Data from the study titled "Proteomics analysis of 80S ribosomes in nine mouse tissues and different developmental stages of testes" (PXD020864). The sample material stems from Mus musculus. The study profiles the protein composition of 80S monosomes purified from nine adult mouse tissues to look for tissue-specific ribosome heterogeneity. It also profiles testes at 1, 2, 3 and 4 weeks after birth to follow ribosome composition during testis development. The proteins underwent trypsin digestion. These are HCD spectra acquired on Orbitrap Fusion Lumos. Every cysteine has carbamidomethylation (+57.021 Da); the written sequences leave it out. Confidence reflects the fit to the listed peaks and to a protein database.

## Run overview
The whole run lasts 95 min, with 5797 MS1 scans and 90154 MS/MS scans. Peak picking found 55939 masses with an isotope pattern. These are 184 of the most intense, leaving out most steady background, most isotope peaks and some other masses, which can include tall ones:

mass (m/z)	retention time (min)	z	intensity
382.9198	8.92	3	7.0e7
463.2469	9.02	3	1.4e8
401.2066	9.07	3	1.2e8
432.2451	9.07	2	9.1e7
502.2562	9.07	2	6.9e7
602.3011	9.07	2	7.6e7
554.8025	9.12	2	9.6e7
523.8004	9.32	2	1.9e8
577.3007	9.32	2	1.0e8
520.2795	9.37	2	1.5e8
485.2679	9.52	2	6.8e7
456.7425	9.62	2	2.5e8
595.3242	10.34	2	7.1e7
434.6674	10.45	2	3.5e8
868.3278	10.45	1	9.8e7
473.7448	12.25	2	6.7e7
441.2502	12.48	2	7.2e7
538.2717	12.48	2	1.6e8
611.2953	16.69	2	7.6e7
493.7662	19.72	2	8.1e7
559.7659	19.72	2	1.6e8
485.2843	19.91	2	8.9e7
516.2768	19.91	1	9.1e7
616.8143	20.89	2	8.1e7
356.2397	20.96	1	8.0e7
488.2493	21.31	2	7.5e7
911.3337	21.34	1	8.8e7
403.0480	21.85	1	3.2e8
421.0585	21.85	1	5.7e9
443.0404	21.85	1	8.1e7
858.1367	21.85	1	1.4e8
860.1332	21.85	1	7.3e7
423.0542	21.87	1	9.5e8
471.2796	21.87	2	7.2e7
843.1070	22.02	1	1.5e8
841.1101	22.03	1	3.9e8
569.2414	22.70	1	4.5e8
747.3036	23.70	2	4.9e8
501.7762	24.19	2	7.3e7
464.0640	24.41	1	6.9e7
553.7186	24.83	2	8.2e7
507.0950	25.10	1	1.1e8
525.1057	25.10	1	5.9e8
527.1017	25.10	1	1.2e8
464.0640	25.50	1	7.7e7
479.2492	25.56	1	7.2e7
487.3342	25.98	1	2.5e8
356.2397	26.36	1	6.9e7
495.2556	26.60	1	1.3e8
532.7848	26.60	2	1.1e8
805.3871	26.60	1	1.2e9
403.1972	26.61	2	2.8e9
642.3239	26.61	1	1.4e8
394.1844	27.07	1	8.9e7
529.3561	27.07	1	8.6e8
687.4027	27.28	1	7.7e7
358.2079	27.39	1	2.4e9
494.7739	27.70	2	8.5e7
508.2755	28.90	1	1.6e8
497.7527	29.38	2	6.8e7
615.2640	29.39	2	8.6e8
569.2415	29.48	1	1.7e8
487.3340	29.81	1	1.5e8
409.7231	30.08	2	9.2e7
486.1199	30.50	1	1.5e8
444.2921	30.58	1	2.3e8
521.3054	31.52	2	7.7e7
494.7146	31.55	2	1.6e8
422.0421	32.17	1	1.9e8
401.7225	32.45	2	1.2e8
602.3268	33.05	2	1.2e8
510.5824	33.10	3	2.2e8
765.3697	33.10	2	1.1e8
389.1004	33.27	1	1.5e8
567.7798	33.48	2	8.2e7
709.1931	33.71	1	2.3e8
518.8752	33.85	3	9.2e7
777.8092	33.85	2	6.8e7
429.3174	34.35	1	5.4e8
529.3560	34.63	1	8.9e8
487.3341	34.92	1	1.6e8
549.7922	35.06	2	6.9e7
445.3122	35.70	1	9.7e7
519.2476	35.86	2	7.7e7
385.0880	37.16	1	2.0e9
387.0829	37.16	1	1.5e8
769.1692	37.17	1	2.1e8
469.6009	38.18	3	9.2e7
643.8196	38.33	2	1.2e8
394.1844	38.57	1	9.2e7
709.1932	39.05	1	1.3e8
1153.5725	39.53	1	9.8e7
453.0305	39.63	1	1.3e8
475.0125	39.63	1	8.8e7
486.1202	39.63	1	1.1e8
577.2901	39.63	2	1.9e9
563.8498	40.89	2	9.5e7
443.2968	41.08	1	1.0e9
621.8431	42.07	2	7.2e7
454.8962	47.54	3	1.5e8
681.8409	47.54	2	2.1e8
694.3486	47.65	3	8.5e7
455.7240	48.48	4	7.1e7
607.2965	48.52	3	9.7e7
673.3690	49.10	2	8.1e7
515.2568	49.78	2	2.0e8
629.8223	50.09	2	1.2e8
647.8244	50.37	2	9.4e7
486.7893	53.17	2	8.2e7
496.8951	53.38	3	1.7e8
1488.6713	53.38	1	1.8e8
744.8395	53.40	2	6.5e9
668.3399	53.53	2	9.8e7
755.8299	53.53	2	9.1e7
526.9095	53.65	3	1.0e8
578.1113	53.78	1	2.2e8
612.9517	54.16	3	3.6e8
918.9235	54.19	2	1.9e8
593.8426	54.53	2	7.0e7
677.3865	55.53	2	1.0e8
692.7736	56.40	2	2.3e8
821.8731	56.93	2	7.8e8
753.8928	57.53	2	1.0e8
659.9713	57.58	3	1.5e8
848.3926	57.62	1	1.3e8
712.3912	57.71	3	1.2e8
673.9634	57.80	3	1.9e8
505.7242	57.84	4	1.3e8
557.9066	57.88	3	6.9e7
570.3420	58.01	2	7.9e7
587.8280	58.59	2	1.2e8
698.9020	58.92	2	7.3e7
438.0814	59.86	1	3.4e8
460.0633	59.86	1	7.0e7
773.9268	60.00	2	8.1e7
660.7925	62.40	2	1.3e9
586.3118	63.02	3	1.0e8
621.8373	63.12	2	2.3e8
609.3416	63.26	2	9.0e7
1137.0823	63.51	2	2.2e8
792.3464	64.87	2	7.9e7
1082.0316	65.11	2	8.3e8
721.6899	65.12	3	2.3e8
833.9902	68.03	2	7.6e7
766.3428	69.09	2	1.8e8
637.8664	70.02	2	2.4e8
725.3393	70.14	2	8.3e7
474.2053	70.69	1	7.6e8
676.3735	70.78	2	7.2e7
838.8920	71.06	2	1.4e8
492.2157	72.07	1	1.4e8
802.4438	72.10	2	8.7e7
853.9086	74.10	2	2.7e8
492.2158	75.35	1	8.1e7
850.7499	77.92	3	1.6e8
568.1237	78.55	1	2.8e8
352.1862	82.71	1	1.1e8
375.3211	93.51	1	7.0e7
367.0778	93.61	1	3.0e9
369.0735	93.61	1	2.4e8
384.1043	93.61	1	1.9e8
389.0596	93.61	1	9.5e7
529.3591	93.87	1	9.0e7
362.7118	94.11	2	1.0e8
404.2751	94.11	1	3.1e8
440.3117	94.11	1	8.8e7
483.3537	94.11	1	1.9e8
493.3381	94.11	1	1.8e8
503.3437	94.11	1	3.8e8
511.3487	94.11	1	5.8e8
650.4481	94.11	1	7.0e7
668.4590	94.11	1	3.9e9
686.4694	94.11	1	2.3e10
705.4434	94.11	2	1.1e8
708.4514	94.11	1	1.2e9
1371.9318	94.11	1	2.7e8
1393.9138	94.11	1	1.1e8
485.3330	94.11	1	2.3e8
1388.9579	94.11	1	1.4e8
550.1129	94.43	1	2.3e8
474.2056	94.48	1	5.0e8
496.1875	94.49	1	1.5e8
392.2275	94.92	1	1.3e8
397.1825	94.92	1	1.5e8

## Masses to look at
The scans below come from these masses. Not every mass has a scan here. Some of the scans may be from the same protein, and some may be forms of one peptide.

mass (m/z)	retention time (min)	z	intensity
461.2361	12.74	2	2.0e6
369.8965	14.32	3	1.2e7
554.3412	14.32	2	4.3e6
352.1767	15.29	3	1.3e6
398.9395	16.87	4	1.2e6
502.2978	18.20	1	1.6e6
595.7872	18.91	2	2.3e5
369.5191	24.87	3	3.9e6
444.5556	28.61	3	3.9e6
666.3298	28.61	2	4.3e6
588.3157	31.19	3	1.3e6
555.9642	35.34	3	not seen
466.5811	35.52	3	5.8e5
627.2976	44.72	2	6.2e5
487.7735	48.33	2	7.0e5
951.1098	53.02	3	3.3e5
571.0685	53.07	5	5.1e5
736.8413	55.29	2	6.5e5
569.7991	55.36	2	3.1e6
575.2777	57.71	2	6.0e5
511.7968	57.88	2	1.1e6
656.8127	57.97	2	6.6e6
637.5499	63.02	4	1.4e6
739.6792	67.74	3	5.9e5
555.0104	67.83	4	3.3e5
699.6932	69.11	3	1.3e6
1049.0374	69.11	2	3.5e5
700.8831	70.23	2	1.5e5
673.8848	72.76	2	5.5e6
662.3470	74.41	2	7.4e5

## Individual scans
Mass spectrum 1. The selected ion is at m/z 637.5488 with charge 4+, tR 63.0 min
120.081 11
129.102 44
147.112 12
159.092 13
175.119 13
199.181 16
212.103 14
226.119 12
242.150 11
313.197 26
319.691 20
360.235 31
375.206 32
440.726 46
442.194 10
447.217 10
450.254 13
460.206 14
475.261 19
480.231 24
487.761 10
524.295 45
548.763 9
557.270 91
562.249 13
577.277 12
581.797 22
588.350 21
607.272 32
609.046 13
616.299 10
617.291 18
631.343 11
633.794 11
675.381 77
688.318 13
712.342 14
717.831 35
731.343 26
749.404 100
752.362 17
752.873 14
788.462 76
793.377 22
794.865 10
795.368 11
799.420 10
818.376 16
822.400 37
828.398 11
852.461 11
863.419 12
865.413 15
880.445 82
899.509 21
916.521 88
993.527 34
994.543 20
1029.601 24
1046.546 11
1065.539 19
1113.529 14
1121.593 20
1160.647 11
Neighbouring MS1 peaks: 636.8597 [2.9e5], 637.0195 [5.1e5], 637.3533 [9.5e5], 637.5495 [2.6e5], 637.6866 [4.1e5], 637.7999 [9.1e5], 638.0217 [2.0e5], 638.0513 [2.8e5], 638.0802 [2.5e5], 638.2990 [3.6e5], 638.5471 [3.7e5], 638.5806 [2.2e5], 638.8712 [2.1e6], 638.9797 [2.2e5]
Top candidate: DSKEFPNPEKFDPGHFLDENGK
Conf.: secure
Assigned peaks: y(1) 147.11, y(4) 447.22, y(5) 562.25, y(7) 822.40, y(8)^2+ 480.23, y(10) 1113.53, y(10)^2+ 557.27, y(12)^2+ 688.32, y(13)^2+ 752.36, y(15)^2+ 865.41, y(15)^3+ 577.28, b(4) 460.21, b(5) 607.27, b(7) 818.38, b(12)^2+ 717.83, b(14)^2+ 794.87, y(1)-H2O 129.10, y(10)-NH3^2+ 548.76, b(4)-H2O 442.19, int(PEKFD) 617.29, imm. F 120.08, b(14)^2+ isotope 795.37

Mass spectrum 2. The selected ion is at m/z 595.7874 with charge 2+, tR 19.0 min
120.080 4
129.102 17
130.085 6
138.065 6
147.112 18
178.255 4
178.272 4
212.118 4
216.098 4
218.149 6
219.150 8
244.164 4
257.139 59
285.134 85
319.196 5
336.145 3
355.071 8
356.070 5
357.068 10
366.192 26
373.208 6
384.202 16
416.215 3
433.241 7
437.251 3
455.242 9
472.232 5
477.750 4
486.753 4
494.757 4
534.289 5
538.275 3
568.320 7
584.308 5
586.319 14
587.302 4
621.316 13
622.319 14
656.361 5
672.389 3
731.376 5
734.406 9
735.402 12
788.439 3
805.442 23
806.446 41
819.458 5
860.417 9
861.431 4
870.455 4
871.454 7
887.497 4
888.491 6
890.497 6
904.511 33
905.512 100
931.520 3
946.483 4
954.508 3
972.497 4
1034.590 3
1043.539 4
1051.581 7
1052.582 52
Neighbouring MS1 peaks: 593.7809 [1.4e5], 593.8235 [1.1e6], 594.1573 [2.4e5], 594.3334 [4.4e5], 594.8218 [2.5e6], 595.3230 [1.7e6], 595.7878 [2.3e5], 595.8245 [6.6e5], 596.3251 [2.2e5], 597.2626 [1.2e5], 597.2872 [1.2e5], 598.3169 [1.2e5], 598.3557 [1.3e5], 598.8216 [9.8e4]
Top candidate: DSKEFPNPEK
Conf.: probable
Assigned peaks: y(1) 147.11, y(3) 373.21, y(5) 584.31, y(6) 731.38, y(6)^2+ 366.19, y(7) 860.42, y(8)^2+ 494.76, y(9)^2+ 538.28, y(1)-H2O 129.10, y(1)-NH3 130.09, imm. F 120.08
Further peaks fit a co-eluting peptide: HFVALSTNTAK, charge 2, m/z 594.82; its peaks: y(2) 218.15, b(2) 285.13, y(3) 319.20, b(3) 384.20, y(4) 433.24, b(4) 455.24, y(5) 534.29, y(7) 734.41, y(8) 805.44, y(9) 904.51, y(10) 1051.58

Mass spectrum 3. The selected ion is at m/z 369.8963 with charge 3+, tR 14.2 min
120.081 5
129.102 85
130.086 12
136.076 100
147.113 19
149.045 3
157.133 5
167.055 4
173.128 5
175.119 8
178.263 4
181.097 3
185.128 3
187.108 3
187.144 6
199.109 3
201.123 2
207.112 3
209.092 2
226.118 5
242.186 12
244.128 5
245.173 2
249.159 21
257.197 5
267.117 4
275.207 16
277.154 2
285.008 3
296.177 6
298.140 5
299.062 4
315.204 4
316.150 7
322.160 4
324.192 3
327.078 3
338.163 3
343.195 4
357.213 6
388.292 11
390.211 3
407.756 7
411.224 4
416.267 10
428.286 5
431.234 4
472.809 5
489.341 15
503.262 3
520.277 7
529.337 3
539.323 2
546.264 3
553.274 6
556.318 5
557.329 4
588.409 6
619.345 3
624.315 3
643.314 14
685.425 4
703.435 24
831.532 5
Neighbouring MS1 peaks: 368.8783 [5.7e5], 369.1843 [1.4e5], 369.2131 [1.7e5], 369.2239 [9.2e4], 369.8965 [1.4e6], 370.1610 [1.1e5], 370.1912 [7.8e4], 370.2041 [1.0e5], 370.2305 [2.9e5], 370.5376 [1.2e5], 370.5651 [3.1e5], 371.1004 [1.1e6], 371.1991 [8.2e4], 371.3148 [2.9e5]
Top candidate: YLKDVTLKK
Conf.: secure
Assigned peaks: y(1) 147.11, y(2) 275.21, y(3) 388.29, y(4) 489.34, y(4)^2+ 245.17, y(5) 588.41, y(6) 703.44, y(7) 831.53, y(7)^2+ 416.27, y(8)^2+ 472.81, b(2) 277.15, b(4) 520.28, b(5) 619.35, y(1)-H2O 129.10, y(1)-NH3 130.09, y(2)-H2O 257.20, y(6)-H2O 685.43, y(7)-NH3^2+ 407.76, a(2) 249.16, int(VT-CO) 173.13, int(VT) 201.12, int(LK) 242.19, int(KD) 244.13, int(DVT-H2O) 298.14, int(DVT) 316.15, int(KDV) 343.20, int(LKD) 357.21, imm. Y 136.08

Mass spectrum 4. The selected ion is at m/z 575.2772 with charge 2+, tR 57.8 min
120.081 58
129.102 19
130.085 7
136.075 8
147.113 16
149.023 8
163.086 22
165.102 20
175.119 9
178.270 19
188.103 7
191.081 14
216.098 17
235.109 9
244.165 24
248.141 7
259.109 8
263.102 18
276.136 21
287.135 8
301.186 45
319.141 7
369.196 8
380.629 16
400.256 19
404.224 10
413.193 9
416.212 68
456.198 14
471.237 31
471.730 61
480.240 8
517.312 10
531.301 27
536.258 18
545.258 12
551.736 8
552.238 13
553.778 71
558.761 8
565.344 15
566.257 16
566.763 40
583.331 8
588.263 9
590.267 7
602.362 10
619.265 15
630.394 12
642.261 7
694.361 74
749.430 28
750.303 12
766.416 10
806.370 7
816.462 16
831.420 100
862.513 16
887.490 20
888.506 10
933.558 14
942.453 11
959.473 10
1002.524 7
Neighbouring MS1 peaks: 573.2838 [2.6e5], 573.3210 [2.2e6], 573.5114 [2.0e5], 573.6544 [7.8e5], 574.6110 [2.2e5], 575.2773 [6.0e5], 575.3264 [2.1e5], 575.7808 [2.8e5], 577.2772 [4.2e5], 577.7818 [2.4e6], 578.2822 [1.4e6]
Top candidate: (+43.01)-FQHYMVGPK
Conf.: probable
Assigned peaks: y(1) 147.11, y(2) 244.17, y(3) 301.19, y(4) 400.26, y(5) 531.30, y(6) 694.36, y(7) 831.42, y(7)^2+ 416.21, y(8) 959.47, y(8)^2+ 480.24, b(1) 191.08, b(2) 319.14, b(3) 456.20, b(4) 619.27, b(5) 750.30, y(1)-H2O 129.10, y(1)-NH3 130.09, y(8)-NH3 942.45, y(8)-NH3^2+ 471.73, a(1) 163.09, p-NH3^2+ 566.76, imm. F 120.08, imm. Y 136.08

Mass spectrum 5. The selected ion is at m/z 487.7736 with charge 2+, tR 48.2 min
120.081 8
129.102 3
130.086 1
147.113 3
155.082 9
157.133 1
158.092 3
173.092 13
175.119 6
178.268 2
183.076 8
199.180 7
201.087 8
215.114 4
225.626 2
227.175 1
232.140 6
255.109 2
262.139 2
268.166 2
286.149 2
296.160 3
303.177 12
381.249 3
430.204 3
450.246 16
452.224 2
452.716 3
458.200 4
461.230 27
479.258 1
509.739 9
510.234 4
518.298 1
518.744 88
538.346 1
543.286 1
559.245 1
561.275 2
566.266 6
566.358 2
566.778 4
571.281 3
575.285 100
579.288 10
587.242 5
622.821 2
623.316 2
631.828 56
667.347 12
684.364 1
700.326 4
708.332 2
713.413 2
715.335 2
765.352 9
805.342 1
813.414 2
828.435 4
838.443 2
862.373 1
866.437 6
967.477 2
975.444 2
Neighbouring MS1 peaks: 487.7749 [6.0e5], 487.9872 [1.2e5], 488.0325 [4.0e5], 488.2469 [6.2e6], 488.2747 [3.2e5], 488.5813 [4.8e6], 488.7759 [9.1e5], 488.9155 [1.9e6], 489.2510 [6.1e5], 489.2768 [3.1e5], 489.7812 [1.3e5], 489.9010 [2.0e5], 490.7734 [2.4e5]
Top candidate: no confident match

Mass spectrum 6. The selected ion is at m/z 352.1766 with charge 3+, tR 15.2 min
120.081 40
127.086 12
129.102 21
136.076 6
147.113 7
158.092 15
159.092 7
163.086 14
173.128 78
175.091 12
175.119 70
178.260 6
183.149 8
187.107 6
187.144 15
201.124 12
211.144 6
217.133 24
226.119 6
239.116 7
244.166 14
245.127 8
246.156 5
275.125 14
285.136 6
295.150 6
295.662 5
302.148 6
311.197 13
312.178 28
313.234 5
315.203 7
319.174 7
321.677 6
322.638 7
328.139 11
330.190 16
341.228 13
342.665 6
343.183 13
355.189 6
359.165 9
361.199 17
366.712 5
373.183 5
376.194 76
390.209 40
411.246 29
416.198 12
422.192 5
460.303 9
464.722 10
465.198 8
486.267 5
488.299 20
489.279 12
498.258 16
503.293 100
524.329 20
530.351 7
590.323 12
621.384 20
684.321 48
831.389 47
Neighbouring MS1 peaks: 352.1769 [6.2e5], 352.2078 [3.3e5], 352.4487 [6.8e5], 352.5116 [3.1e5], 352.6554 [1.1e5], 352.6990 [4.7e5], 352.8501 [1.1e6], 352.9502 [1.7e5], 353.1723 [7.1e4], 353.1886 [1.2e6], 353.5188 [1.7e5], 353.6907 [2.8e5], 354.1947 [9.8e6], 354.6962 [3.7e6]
Top candidate: (+43.01)-FHHTIGGSR
Conf.: favoured
Assigned peaks: y(1) 175.12, y(3) 319.17, y(4) 376.19, y(5) 489.28, y(6) 590.32, y(6)^2+ 295.66, b(2) 328.14, b(3) 465.20, y(1)-NH3 158.09, y(2)-NH3 245.13, y(3)-NH3 302.15, y(4)-NH3 359.17, y(7)-H2O^2+ 355.19, a(1) 163.09, imm. F 120.08

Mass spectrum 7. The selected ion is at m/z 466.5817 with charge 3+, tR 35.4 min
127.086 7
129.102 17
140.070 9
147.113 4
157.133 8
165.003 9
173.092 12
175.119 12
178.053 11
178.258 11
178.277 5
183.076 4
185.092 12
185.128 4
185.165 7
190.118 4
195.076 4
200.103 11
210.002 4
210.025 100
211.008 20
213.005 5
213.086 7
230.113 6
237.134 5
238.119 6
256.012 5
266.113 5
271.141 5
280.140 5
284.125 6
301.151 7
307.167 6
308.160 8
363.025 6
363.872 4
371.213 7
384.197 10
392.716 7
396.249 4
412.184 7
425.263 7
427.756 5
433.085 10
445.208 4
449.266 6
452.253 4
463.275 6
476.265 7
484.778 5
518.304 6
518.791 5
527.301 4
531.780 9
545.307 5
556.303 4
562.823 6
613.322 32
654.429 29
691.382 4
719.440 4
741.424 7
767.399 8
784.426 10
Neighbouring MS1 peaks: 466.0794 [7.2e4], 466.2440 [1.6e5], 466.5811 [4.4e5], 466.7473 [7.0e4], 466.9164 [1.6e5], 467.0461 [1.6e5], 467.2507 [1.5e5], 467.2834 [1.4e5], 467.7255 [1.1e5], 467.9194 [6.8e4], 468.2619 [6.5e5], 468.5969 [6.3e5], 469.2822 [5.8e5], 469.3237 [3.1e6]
Top candidate: unassigned

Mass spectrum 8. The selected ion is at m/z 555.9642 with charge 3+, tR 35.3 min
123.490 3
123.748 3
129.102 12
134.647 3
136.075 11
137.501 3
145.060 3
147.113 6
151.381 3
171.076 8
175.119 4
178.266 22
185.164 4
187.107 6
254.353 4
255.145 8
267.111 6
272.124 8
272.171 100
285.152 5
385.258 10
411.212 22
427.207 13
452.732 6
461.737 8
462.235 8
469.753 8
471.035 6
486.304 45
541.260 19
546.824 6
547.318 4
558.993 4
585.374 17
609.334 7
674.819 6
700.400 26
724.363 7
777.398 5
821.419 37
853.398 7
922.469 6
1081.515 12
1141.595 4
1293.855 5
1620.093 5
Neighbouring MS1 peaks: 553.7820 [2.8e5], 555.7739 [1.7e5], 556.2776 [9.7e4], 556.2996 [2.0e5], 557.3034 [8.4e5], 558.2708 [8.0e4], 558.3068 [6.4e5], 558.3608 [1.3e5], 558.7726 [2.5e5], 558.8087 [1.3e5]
Top candidate: IKEHEESLDVTIPR
Conf.: secure
Assigned peaks: y(1) 175.12, y(2) 272.17, y(3) 385.26, y(4) 486.30, y(5) 585.37, y(6) 700.40, b(7) 853.40, b(7)^2+ 427.21, b(9) 1081.52, b(9)^2+ 541.26, y(2)-NH3 255.15, int(EH) 267.11

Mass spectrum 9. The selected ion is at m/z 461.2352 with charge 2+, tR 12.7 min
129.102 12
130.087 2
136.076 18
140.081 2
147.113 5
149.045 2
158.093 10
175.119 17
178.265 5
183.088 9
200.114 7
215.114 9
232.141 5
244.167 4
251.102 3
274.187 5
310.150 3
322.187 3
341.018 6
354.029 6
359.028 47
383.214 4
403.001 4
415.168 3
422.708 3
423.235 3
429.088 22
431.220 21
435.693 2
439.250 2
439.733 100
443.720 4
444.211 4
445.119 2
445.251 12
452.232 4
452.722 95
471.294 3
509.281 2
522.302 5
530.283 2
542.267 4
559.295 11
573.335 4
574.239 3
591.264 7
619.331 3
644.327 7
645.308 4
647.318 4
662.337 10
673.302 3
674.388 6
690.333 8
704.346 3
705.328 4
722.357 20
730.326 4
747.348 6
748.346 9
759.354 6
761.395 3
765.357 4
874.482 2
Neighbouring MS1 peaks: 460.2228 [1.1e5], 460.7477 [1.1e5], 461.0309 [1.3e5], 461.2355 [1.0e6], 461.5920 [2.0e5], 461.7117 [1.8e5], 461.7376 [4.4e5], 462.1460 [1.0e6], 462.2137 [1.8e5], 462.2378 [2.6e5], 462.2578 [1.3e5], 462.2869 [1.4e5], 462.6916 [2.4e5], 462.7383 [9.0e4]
Top candidate: (+43.01)-RYNGGVGR
Conf.: probable
Assigned peaks: y(1) 175.12, y(2) 232.14, y(5) 445.25, y(6) 559.30, y(7) 722.36, b(1) 200.11, b(5) 591.26, b(6) 690.33, b(7) 747.35, y(1)-NH3 158.09, y(2)-NH3 215.11, y(6)-NH3 542.27, y(7)-NH3 705.33, b(5)-NH3 574.24, b(6)-NH3 673.30, b(7)-NH3 730.33, a(6) 662.34, p-H2O^2+ 452.23, p-NH3^2+ 452.72, imm. Y 136.08

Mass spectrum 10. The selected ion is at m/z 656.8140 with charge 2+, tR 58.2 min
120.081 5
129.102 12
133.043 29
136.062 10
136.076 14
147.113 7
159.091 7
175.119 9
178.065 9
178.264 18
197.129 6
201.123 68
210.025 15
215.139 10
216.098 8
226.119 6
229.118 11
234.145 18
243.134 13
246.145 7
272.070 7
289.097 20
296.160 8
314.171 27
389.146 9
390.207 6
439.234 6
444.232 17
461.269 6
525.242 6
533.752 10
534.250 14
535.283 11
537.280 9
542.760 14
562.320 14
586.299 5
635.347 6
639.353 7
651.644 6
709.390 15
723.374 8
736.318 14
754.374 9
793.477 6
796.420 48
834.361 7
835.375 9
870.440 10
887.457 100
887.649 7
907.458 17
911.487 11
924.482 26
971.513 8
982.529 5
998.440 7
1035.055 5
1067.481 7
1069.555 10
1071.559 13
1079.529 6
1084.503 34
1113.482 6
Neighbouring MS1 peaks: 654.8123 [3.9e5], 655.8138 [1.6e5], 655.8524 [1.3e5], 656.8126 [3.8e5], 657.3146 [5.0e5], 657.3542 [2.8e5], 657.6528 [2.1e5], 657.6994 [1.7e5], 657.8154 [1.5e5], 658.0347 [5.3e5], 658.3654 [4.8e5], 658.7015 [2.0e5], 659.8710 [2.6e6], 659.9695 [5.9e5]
Top candidate: DICQSFTNLSK
Conf.: secure
Assigned peaks: y(1) 147.11, y(2) 234.15, y(4) 461.27, y(5) 562.32, y(6) 709.39, y(7) 796.42, y(8) 924.48, y(9) 1084.50, y(9)^2+ 542.76, b(2) 229.12, b(3) 389.15, y(1)-H2O 129.10, y(7)-NH3^2+ 390.21, y(8)-NH3 907.46, y(9)-NH3 1067.48, y(9)-H2O^2+ 533.75, y(9)-NH3^2+ 534.25, a(2) 201.12, imm. F 120.08, imm. C(cam) 133.04

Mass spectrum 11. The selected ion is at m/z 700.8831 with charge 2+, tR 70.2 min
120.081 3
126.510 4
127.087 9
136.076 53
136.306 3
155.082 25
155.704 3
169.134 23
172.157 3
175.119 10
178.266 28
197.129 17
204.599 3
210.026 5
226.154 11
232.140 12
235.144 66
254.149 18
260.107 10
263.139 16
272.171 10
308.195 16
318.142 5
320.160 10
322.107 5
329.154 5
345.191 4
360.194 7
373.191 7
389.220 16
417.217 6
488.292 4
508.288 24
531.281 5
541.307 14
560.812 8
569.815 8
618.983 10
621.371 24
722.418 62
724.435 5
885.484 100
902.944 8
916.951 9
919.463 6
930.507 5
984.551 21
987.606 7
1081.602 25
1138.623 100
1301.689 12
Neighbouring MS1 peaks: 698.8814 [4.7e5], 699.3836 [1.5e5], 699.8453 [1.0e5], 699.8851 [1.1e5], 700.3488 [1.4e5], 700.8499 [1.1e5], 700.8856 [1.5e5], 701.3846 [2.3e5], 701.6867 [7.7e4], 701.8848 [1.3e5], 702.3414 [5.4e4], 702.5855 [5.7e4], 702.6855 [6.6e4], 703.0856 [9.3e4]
Top candidate: VYGPVYTLYLGR
Conf.: secure
Assigned peaks: y(1) 175.12, y(2) 232.14, y(4) 508.29, y(5) 621.37, y(6) 722.42, y(7) 885.48, y(8) 984.55, y(9) 1081.60, y(9)^2+ 541.31, y(10) 1138.62, y(10)^2+ 569.82, y(11) 1301.69, b(2) 263.14, b(3) 320.16, b(4) 417.22, y(10)-H2O^2+ 560.81, a(2) 235.14, a(4) 389.22, int(GP-CO) 127.09, int(GP) 155.08, int(PV-CO) 169.13, int(PV) 197.13, int(GPV) 254.15, int(PVY) 360.19, imm. Y 136.08

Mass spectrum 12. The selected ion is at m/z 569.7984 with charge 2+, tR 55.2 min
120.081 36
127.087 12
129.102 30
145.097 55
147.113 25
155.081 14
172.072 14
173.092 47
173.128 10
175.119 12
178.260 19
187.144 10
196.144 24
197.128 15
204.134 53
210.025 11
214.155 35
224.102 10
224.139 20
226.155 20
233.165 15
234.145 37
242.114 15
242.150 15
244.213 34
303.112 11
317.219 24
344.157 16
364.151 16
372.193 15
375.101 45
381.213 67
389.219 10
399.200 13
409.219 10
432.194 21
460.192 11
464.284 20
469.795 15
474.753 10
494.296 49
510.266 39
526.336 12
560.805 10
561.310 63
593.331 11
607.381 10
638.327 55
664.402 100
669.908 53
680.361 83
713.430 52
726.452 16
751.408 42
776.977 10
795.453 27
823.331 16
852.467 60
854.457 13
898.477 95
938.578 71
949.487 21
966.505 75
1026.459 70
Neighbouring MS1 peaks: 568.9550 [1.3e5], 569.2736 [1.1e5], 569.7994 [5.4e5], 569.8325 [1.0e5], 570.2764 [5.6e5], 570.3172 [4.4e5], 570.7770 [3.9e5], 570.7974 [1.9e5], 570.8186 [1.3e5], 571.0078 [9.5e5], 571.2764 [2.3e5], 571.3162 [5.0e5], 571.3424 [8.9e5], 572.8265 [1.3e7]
Top candidate: ATNGMGIIFSK
Conf.: secure
Assigned peaks: y(1) 147.11, y(2) 234.15, y(3) 381.21, y(4) 494.30, y(5) 607.38, y(6) 664.40, y(8) 852.47, y(9) 966.51, b(2) 173.09, b(4) 344.16, y(1)-H2O 129.10, y(7)-H2O^2+ 389.22, y(9)-NH3 949.49, y(9)-H2O^2+ 474.75, b(2)-H2O 155.08, a(2) 145.10, int(NGM) 303.11, imm. F 120.08

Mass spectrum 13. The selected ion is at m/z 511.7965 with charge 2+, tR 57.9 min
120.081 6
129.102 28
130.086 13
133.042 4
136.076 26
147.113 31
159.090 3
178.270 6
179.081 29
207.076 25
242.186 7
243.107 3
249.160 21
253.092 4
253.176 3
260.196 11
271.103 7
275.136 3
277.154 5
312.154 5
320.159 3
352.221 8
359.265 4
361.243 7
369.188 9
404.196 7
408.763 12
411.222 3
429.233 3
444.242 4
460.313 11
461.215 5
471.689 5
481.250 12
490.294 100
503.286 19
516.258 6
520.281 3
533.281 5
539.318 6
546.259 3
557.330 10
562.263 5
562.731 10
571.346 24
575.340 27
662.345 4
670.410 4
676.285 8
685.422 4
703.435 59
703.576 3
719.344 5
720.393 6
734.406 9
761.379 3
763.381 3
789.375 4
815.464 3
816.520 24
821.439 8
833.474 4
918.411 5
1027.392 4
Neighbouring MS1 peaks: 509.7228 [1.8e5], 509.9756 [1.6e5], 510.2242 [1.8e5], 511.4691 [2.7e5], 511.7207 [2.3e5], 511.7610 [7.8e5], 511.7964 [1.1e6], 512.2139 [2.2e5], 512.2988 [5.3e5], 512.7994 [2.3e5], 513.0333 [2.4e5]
Top candidate: (+43.01)-YLKDVTLK
Conf.: probable
Assigned peaks: y(1) 147.11, y(2) 260.20, y(3) 361.24, y(4) 460.31, y(5) 575.34, y(6) 703.44, y(6)^2+ 352.22, y(7) 816.52, y(7)^2+ 408.76, b(1) 207.08, b(2) 320.16, b(5) 662.35, y(1)-H2O 129.10, y(1)-NH3 130.09, y(2)-H2O 242.19, y(5)-H2O 557.33, y(6)-H2O 685.42, b(4)-NH3 546.26, a(1) 179.08, p-NH3^2+ 503.29, int(DVTL) 429.23, int(KDVT) 444.24, imm. Y 136.08

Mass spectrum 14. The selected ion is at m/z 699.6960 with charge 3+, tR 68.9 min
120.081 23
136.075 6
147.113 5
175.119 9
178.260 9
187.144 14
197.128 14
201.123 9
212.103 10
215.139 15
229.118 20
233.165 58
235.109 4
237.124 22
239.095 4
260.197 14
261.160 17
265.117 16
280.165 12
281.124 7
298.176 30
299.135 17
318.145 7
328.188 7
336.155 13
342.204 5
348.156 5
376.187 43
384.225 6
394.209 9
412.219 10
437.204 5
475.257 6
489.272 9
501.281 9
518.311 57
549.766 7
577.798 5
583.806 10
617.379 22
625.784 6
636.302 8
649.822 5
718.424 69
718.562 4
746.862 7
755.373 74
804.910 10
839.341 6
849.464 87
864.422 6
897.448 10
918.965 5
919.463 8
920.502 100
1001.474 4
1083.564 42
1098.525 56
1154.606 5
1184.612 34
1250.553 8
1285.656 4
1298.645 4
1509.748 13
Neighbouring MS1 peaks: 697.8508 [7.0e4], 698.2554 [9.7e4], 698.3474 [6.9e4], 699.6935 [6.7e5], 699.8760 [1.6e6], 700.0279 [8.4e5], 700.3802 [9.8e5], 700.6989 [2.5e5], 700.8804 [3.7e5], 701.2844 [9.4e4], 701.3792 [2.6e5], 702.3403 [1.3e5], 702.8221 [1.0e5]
Top candidate: FIDLVPNSLPHEVTCDIK
Conf.: secure
Assigned peaks: y(1) 147.11, y(2) 260.20, y(5) 636.30, y(7) 864.42, y(8) 1001.47, y(9) 1098.53, y(9)^2+ 549.77, y(11) 1298.65, y(11)^2+ 649.82, y(13) 1509.75, y(13)^2+ 755.37, y(14)^2+ 804.91, y(16)^2+ 918.97, b(2) 261.16, b(3) 376.19, b(4) 489.27, y(13)-NH3^2+ 746.86, a(2) 233.17, int(SLP-H2O) 280.17, int(PNS-H2O) 281.12, int(SLP) 298.18, int(PNS) 299.14, int(DLV) 328.19, int(IDL) 342.20, int(PNSL) 412.22, imm. F 120.08, y(16)^2+ isotope 919.46
Further peaks fit a co-eluting peptide: LTTYAMTVPFVR, charge 2, m/z 699.88; its peaks: y(1) 175.12, b(2) 215.14, y(4) 518.31, y(5) 617.38, y(6) 718.42, y(7) 849.46, y(8) 920.50, y(9) 1083.56, y(10) 1184.61, y(11) 1285.66

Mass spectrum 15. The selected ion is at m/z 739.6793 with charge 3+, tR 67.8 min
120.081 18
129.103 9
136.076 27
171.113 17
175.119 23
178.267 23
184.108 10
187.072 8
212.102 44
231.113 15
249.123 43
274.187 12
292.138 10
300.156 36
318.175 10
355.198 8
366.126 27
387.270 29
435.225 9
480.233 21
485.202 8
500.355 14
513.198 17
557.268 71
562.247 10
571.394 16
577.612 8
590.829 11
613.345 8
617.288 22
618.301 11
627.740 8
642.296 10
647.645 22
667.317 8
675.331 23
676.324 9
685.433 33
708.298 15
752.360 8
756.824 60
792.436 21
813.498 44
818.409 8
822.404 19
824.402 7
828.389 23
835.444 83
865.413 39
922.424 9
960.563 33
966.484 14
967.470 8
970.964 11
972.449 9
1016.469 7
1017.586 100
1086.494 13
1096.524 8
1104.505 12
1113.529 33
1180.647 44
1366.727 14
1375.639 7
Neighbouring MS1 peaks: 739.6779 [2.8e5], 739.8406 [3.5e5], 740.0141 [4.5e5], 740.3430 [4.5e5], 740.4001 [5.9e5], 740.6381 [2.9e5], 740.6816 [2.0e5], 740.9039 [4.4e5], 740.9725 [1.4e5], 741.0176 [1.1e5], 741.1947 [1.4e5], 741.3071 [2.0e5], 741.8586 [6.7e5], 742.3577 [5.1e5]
Compared with scan 1, the neutral mass is about 330.15 Da lighter. The peaks in common include that scan's y(5), y(7), y(8)^2+, y(10), y(10)^2+, y(13)^2+ and y(15)^2+.
Top candidate: EFPNPEKFDPGHFLDENGK
Conf.: secure
Assigned peaks: y(3) 318.18, y(5) 562.25, y(6) 675.33, y(7) 822.40, y(8)^2+ 480.23, y(9) 1016.47, y(10) 1113.53, y(10)^2+ 557.27, y(12) 1375.64, y(13)^2+ 752.36, y(15)^2+ 865.41, y(16)^2+ 922.42, y(17)^2+ 970.96, y(17)^3+ 647.65, b(9) 1104.51, b(14)^2+ 828.39, y(1)-H2O 129.10, y(10)-NH3 1096.52, b(7)-H2O 824.40, b(8)-NH3 972.45, b(9)-H2O 1086.49, a(2) 249.12, int(PGH) 292.14, int(PEK) 355.20, int(PEKFD) 617.29, int(PGHFLD) 667.32, imm. F 120.08
Further peaks fit a co-eluting peptide: LGEYGFQNAILVR, charge 2, m/z 740.40; its peaks: b(2) 171.11, y(1) 175.12, y(2) 274.19, b(3) 300.16, y(3) 387.27, y(4) 500.36, y(5) 571.39, y(6) 685.43, y(7) 813.50, y(8) 960.56, y(9) 1017.59, y(10) 1180.65

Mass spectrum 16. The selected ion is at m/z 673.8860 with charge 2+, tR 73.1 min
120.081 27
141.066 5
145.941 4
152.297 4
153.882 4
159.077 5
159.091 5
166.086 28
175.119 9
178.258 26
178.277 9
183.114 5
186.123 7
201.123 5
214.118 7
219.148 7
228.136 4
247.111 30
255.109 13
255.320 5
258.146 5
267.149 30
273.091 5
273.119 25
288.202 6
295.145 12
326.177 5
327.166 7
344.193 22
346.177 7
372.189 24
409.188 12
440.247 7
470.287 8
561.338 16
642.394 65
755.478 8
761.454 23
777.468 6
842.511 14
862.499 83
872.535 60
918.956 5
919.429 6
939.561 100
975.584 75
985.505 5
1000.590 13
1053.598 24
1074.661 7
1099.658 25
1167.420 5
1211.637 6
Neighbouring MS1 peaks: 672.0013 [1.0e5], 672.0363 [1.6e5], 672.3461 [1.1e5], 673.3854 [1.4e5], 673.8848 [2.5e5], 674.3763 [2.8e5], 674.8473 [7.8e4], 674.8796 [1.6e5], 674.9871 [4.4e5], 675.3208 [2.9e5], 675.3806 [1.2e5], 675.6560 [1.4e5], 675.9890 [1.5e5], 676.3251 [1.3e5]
Top candidate: GTNVITSLSSVLR
Conf.: secure
Assigned peaks: y(1) 175.12, y(2) 288.20, y(5) 561.34, y(7) 761.45, y(8) 862.50, y(9) 975.58, y(10) 1074.66, b(2) 159.08, b(3) 273.12, b(4) 372.19, b(2)-H2O 141.07, b(3)-H2O 255.11, a(4) 344.19

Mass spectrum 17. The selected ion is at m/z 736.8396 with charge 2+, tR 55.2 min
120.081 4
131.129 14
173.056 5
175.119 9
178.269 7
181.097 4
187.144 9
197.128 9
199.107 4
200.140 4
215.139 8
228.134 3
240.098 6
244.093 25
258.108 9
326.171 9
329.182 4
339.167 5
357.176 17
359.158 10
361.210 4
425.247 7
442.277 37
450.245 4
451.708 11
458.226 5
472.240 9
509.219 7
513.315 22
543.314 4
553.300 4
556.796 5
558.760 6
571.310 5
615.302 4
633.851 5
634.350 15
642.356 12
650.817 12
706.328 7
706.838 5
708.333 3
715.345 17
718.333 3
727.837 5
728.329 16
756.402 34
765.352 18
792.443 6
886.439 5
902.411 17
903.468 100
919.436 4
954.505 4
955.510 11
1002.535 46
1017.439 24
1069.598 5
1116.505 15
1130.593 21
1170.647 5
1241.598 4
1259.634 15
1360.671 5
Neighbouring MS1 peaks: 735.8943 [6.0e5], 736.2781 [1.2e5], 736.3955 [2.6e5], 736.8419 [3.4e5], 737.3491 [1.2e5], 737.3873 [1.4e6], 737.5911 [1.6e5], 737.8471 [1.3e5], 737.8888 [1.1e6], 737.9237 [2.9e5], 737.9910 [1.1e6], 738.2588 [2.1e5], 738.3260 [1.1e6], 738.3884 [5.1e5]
Top candidate: (+43.01)-EALVDHGEEFAGR
Conf.: probable
Assigned peaks: y(1) 175.12, y(4) 450.25, y(8) 902.41, y(8)^2+ 451.71, y(9) 1017.44, y(9)^2+ 509.22, y(10) 1116.51, y(10)^2+ 558.76, y(11)^2+ 615.30, y(12)^2+ 650.82, b(1) 173.06, b(2) 244.09, b(3) 357.18, b(6) 708.33, b(7) 765.35, b(3)-H2O 339.17, a(3) 329.18, p-H2O^2+ 727.84, p-NH3^2+ 728.33, imm. F 120.08

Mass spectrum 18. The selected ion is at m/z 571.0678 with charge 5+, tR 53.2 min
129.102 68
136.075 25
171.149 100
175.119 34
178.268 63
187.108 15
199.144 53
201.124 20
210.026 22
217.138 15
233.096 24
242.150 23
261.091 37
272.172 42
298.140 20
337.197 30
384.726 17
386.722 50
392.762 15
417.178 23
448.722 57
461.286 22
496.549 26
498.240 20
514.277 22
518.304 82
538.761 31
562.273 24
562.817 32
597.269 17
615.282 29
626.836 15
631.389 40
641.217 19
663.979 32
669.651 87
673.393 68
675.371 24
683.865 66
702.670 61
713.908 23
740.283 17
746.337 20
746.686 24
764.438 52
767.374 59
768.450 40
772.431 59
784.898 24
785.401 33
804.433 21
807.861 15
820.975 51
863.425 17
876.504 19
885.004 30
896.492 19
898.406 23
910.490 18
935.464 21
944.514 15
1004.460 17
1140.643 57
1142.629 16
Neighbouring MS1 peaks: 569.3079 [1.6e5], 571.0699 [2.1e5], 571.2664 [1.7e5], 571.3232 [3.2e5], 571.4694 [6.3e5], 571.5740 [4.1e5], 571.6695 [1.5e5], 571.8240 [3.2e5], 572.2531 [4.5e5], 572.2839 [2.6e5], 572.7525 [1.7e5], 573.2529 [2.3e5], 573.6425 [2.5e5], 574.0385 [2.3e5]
Top candidate: MEVGPTMVGDEHSDPELMQHLGASKR
Conf.: secure
Assigned peaks: y(1) 175.12, y(4) 461.29, y(5) 518.30, y(6) 631.39, y(7) 768.45, y(7)^2+ 384.73, y(9)^2+ 514.28, y(10) 1140.64, y(12)^2+ 683.87, y(14)^2+ 784.90, y(18)^3+ 669.65, y(19)^3+ 702.67, b(2) 261.09, b(4) 417.18, b(6) 615.28, y(11)-NH3^2+ 626.84, b(6)-H2O 597.27, a(2) 233.10, int(LGA) 242.15, y(14)^2+ isotope 785.40

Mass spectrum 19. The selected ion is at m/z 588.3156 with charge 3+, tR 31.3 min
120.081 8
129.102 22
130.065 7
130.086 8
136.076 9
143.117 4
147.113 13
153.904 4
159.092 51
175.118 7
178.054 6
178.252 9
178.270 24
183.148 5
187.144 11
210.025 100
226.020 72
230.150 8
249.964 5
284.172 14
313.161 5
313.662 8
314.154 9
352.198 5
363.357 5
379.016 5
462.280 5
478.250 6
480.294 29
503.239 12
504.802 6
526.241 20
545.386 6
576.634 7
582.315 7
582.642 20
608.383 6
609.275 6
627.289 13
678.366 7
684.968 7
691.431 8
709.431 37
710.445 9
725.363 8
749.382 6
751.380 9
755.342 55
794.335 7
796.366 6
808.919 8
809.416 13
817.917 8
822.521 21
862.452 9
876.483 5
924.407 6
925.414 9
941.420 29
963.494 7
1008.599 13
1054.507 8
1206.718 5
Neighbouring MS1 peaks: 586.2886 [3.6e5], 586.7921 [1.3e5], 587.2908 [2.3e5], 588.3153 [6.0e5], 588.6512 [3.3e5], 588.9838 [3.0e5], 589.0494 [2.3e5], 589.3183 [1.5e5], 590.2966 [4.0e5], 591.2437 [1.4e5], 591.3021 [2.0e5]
Top candidate: (+43.01)-RNPDTQWITKPVHK
Conf.: favoured
Assigned peaks: y(1) 147.11, y(2) 284.17, y(4) 480.29, y(5) 608.38, y(6) 709.43, y(7) 822.52, y(8) 1008.60, y(8)^2+ 504.80, b(2) 314.15, b(4) 526.24, b(5) 627.29, b(6) 755.34, b(7) 941.42, b(8) 1054.51, b(13)^2+ 808.92, y(1)-H2O 129.10, y(1)-NH3 130.09, y(4)-H2O 462.28, y(6)-H2O 691.43, b(5)-H2O 609.28, b(7)-NH3 924.41, p-H2O^3+ 582.32, p-NH3^3+ 582.64, int(TK) 230.15, imm. W 159.09, b(13)^2+ isotope 809.42

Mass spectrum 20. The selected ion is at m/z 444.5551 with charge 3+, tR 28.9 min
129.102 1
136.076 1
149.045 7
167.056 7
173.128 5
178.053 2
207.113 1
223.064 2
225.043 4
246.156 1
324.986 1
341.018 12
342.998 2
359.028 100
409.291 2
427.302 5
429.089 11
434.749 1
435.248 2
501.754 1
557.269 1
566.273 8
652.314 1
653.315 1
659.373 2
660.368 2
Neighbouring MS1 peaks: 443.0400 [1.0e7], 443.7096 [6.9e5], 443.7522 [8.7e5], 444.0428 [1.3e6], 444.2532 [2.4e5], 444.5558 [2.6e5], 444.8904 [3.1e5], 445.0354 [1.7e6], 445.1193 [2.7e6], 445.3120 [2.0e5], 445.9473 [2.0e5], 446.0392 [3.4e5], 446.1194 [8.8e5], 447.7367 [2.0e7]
Top candidate: SIEDRVQEEAR
Conf.: probable
Assigned peaks: y(2) 246.16, y(8)^2+ 501.75, y(9)^2+ 566.27, y(9)-H2O^2+ 557.27, a(2) 173.13

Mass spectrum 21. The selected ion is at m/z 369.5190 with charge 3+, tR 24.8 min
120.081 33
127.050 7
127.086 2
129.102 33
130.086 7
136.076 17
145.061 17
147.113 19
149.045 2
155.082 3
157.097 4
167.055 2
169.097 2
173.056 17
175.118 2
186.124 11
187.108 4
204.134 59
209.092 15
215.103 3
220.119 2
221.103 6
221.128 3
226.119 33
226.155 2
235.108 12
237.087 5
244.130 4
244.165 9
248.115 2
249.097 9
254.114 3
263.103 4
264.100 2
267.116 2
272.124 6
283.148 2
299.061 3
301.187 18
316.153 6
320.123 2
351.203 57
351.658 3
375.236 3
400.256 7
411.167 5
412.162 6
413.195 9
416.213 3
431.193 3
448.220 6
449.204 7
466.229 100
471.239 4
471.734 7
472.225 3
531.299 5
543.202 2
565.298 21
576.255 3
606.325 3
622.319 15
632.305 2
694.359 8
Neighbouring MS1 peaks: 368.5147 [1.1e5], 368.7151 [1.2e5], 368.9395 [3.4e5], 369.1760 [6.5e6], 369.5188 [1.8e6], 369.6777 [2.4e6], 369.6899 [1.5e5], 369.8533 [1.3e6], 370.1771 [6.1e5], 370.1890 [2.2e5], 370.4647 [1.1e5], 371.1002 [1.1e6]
Compared with scan 4, the neutral mass is about 43.00 Da lighter. The peaks in common include that scan's y(1), y(2), y(3), y(4), y(5), y(6) and y(7)^2+. Shifted by that mass: scan 4's b(3) to 413.20, b(4) to 576.26.
Top candidate: FQHYMVGPK
Conf.: secure
Assigned peaks: y(1) 147.11, y(2) 244.17, y(3) 301.19, y(4) 400.26, y(5) 531.30, y(6) 694.36, y(7)^2+ 416.21, b(3) 413.20, b(4) 576.26, y(1)-H2O 129.10, y(1)-NH3 130.09, y(2)-H2O 226.16, y(8)-NH3^2+ 471.73, imm. F 120.08, imm. Y 136.08
Further peaks fit a co-eluting peptide: DGVDFGK, charge 2, m/z 369.18; its peaks: b(2) 173.06, y(2) 204.13, b(3) 272.12, y(3) 351.20, y(4) 466.23, y(5) 565.30, y(6) 622.32

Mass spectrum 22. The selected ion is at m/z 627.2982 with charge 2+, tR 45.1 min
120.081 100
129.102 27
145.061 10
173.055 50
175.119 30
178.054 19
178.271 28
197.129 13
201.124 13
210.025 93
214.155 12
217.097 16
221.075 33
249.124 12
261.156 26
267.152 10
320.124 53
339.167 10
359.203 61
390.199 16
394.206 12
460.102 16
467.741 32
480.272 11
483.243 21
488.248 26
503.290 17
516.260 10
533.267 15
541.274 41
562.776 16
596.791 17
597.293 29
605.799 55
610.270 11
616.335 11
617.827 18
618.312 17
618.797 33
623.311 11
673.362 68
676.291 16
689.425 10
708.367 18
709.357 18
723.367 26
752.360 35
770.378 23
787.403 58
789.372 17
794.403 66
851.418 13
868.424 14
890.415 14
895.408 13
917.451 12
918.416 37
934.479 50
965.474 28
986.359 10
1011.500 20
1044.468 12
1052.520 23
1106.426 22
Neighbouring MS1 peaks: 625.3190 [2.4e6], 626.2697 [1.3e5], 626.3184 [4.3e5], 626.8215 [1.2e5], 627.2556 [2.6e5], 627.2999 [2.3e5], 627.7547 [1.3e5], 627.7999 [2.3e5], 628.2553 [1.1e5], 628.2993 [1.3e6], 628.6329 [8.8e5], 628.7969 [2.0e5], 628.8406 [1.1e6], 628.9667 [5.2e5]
Top candidate: (+43.01)-EFFNGKEPSR
Conf.: probable
Assigned peaks: y(1) 175.12, y(3) 359.20, y(4) 488.25, y(5) 616.34, y(6) 673.36, y(7) 787.40, y(7)^2+ 394.21, y(8) 934.48, y(8)^2+ 467.74, y(9)^2+ 541.27, b(1) 173.06, b(2) 320.12, y(7)-NH3 770.38, y(8)-NH3 917.45, a(1) 145.06, imm. F 120.08

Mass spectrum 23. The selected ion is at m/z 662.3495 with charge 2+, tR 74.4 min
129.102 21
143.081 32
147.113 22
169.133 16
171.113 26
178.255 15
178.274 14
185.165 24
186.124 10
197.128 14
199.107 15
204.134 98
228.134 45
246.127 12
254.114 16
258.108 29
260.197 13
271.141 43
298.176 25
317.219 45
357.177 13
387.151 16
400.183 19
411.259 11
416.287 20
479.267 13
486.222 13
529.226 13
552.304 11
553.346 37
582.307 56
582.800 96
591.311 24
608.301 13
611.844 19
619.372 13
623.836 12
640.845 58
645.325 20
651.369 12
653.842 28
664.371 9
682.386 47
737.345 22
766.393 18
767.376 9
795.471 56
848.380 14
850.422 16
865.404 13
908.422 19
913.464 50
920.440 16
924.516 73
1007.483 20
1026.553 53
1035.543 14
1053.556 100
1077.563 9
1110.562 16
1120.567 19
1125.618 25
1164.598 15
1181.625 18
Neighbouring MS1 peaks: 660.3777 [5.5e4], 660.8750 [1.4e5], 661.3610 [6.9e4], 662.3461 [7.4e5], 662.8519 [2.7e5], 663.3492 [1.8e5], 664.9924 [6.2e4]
Top candidate: (+43.01)-VQEEIEHVIGK
Conf.: favoured
Assigned peaks: y(1) 147.11, y(2) 204.13, y(3) 317.22, y(4) 416.29, y(5) 553.35, y(6) 682.39, y(7) 795.47, y(8) 924.52, y(9) 1053.56, y(10) 1181.63, y(10)^2+ 591.31, b(1) 143.08, b(2) 271.14, b(3) 400.18, b(4) 529.23, b(7) 908.42, b(8) 1007.48, b(9) 1120.57, y(1)-H2O 129.10, y(2)-H2O 186.12, y(6)-H2O 664.37, y(9)-H2O 1035.54, y(10)-NH3 1164.60, y(10)-H2O^2+ 582.31, y(10)-NH3^2+ 582.80, b(2)-NH3 254.11, p-NH3^2+ 653.84, int(IG) 171.11, int(QE) 258.11, int(QEE) 387.15

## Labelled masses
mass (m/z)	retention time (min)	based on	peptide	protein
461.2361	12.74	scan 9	(+43.01)-RYNGGVGR	Rpl17
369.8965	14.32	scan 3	YLKDVTLKK	Rpl17
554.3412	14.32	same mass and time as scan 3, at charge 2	YLKDVTLKK	Rpl17
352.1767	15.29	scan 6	(+43.01)-FHHTIGGSR (uncertain)	Rpl15, if the peptide is right
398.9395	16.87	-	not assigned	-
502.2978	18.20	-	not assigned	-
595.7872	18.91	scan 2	DSKEFPNPEK	Cyp2c50 (or a close relative)
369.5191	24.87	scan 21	FQHYMVGPK	Inmt
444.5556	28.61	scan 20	SIEDRVQEEAR	Cyp2c50 (or a close relative)
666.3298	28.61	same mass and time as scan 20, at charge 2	SIEDRVQEEAR	Cyp2c50 (or a close relative)
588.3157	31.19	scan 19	(+43.01)-RNPDTQWITKPVHK (uncertain)	Rpl15, if the peptide is right
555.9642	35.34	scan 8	IKEHEESLDVTIPR	Cyp2c50 (or a close relative)
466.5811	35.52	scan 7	not assigned	-
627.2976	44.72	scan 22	(+43.01)-EFFNGKEPSR	Hspa5
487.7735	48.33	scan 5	not assigned	-
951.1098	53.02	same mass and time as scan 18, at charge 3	MEVGPTMVGDEHSDPELMQHLGASKR	Gchfr
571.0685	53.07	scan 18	MEVGPTMVGDEHSDPELMQHLGASKR	Gchfr
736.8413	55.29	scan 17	(+43.01)-EALVDHGEEFAGR	Cyp2c50 (or a close relative)
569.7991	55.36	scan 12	ATNGMGIIFSK	Cyp2c50
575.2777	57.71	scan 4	(+43.01)-FQHYMVGPK	Inmt
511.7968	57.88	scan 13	(+43.01)-YLKDVTLK	Rpl17
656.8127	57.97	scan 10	DICQSFTNLSK	Cyp2c50 (or a close relative)
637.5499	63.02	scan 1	DSKEFPNPEKFDPGHFLDENGK	Cyp2c50 (or a close relative)
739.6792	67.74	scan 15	EFPNPEKFDPGHFLDENGK	Cyp2c50 (or a close relative)
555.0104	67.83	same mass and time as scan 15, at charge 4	EFPNPEKFDPGHFLDENGK	Cyp2c50 (or a close relative)
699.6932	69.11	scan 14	FIDLVPNSLPHEVTCDIK	Cyp2c50
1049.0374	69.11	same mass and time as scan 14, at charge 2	FIDLVPNSLPHEVTCDIK	Cyp2c50
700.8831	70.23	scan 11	VYGPVYTLYLGR	Cyp2c50 (or a close relative)
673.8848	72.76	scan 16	GTNVITSLSSVLR	Cyp2c50
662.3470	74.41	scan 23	(+43.01)-VQEEIEHVIGK (uncertain)	Cyp2c50 (or a close relative), if the peptide is right

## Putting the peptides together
- Scans 1, 2, 8, 10, 11, 12, 14, 15, 16, 17 and 20: 11 peptides of Cytochrome P450 2C50 (Cyp2c50, Q91X77). These scans cover residues 49-71, 85-97, 106-116, 140-150, 248-261, 358-375 and 384-418 of its 490 residues. 8 of the peptides could also come from a close relative. Scan 23 may belong here too.
- Scans 3, 9 and 13: 3 peptides of Large ribosomal subunit protein uL22 (Rpl17, Q9CPR4). These scans cover residues 47-55 and 62-69 of its 184 residues.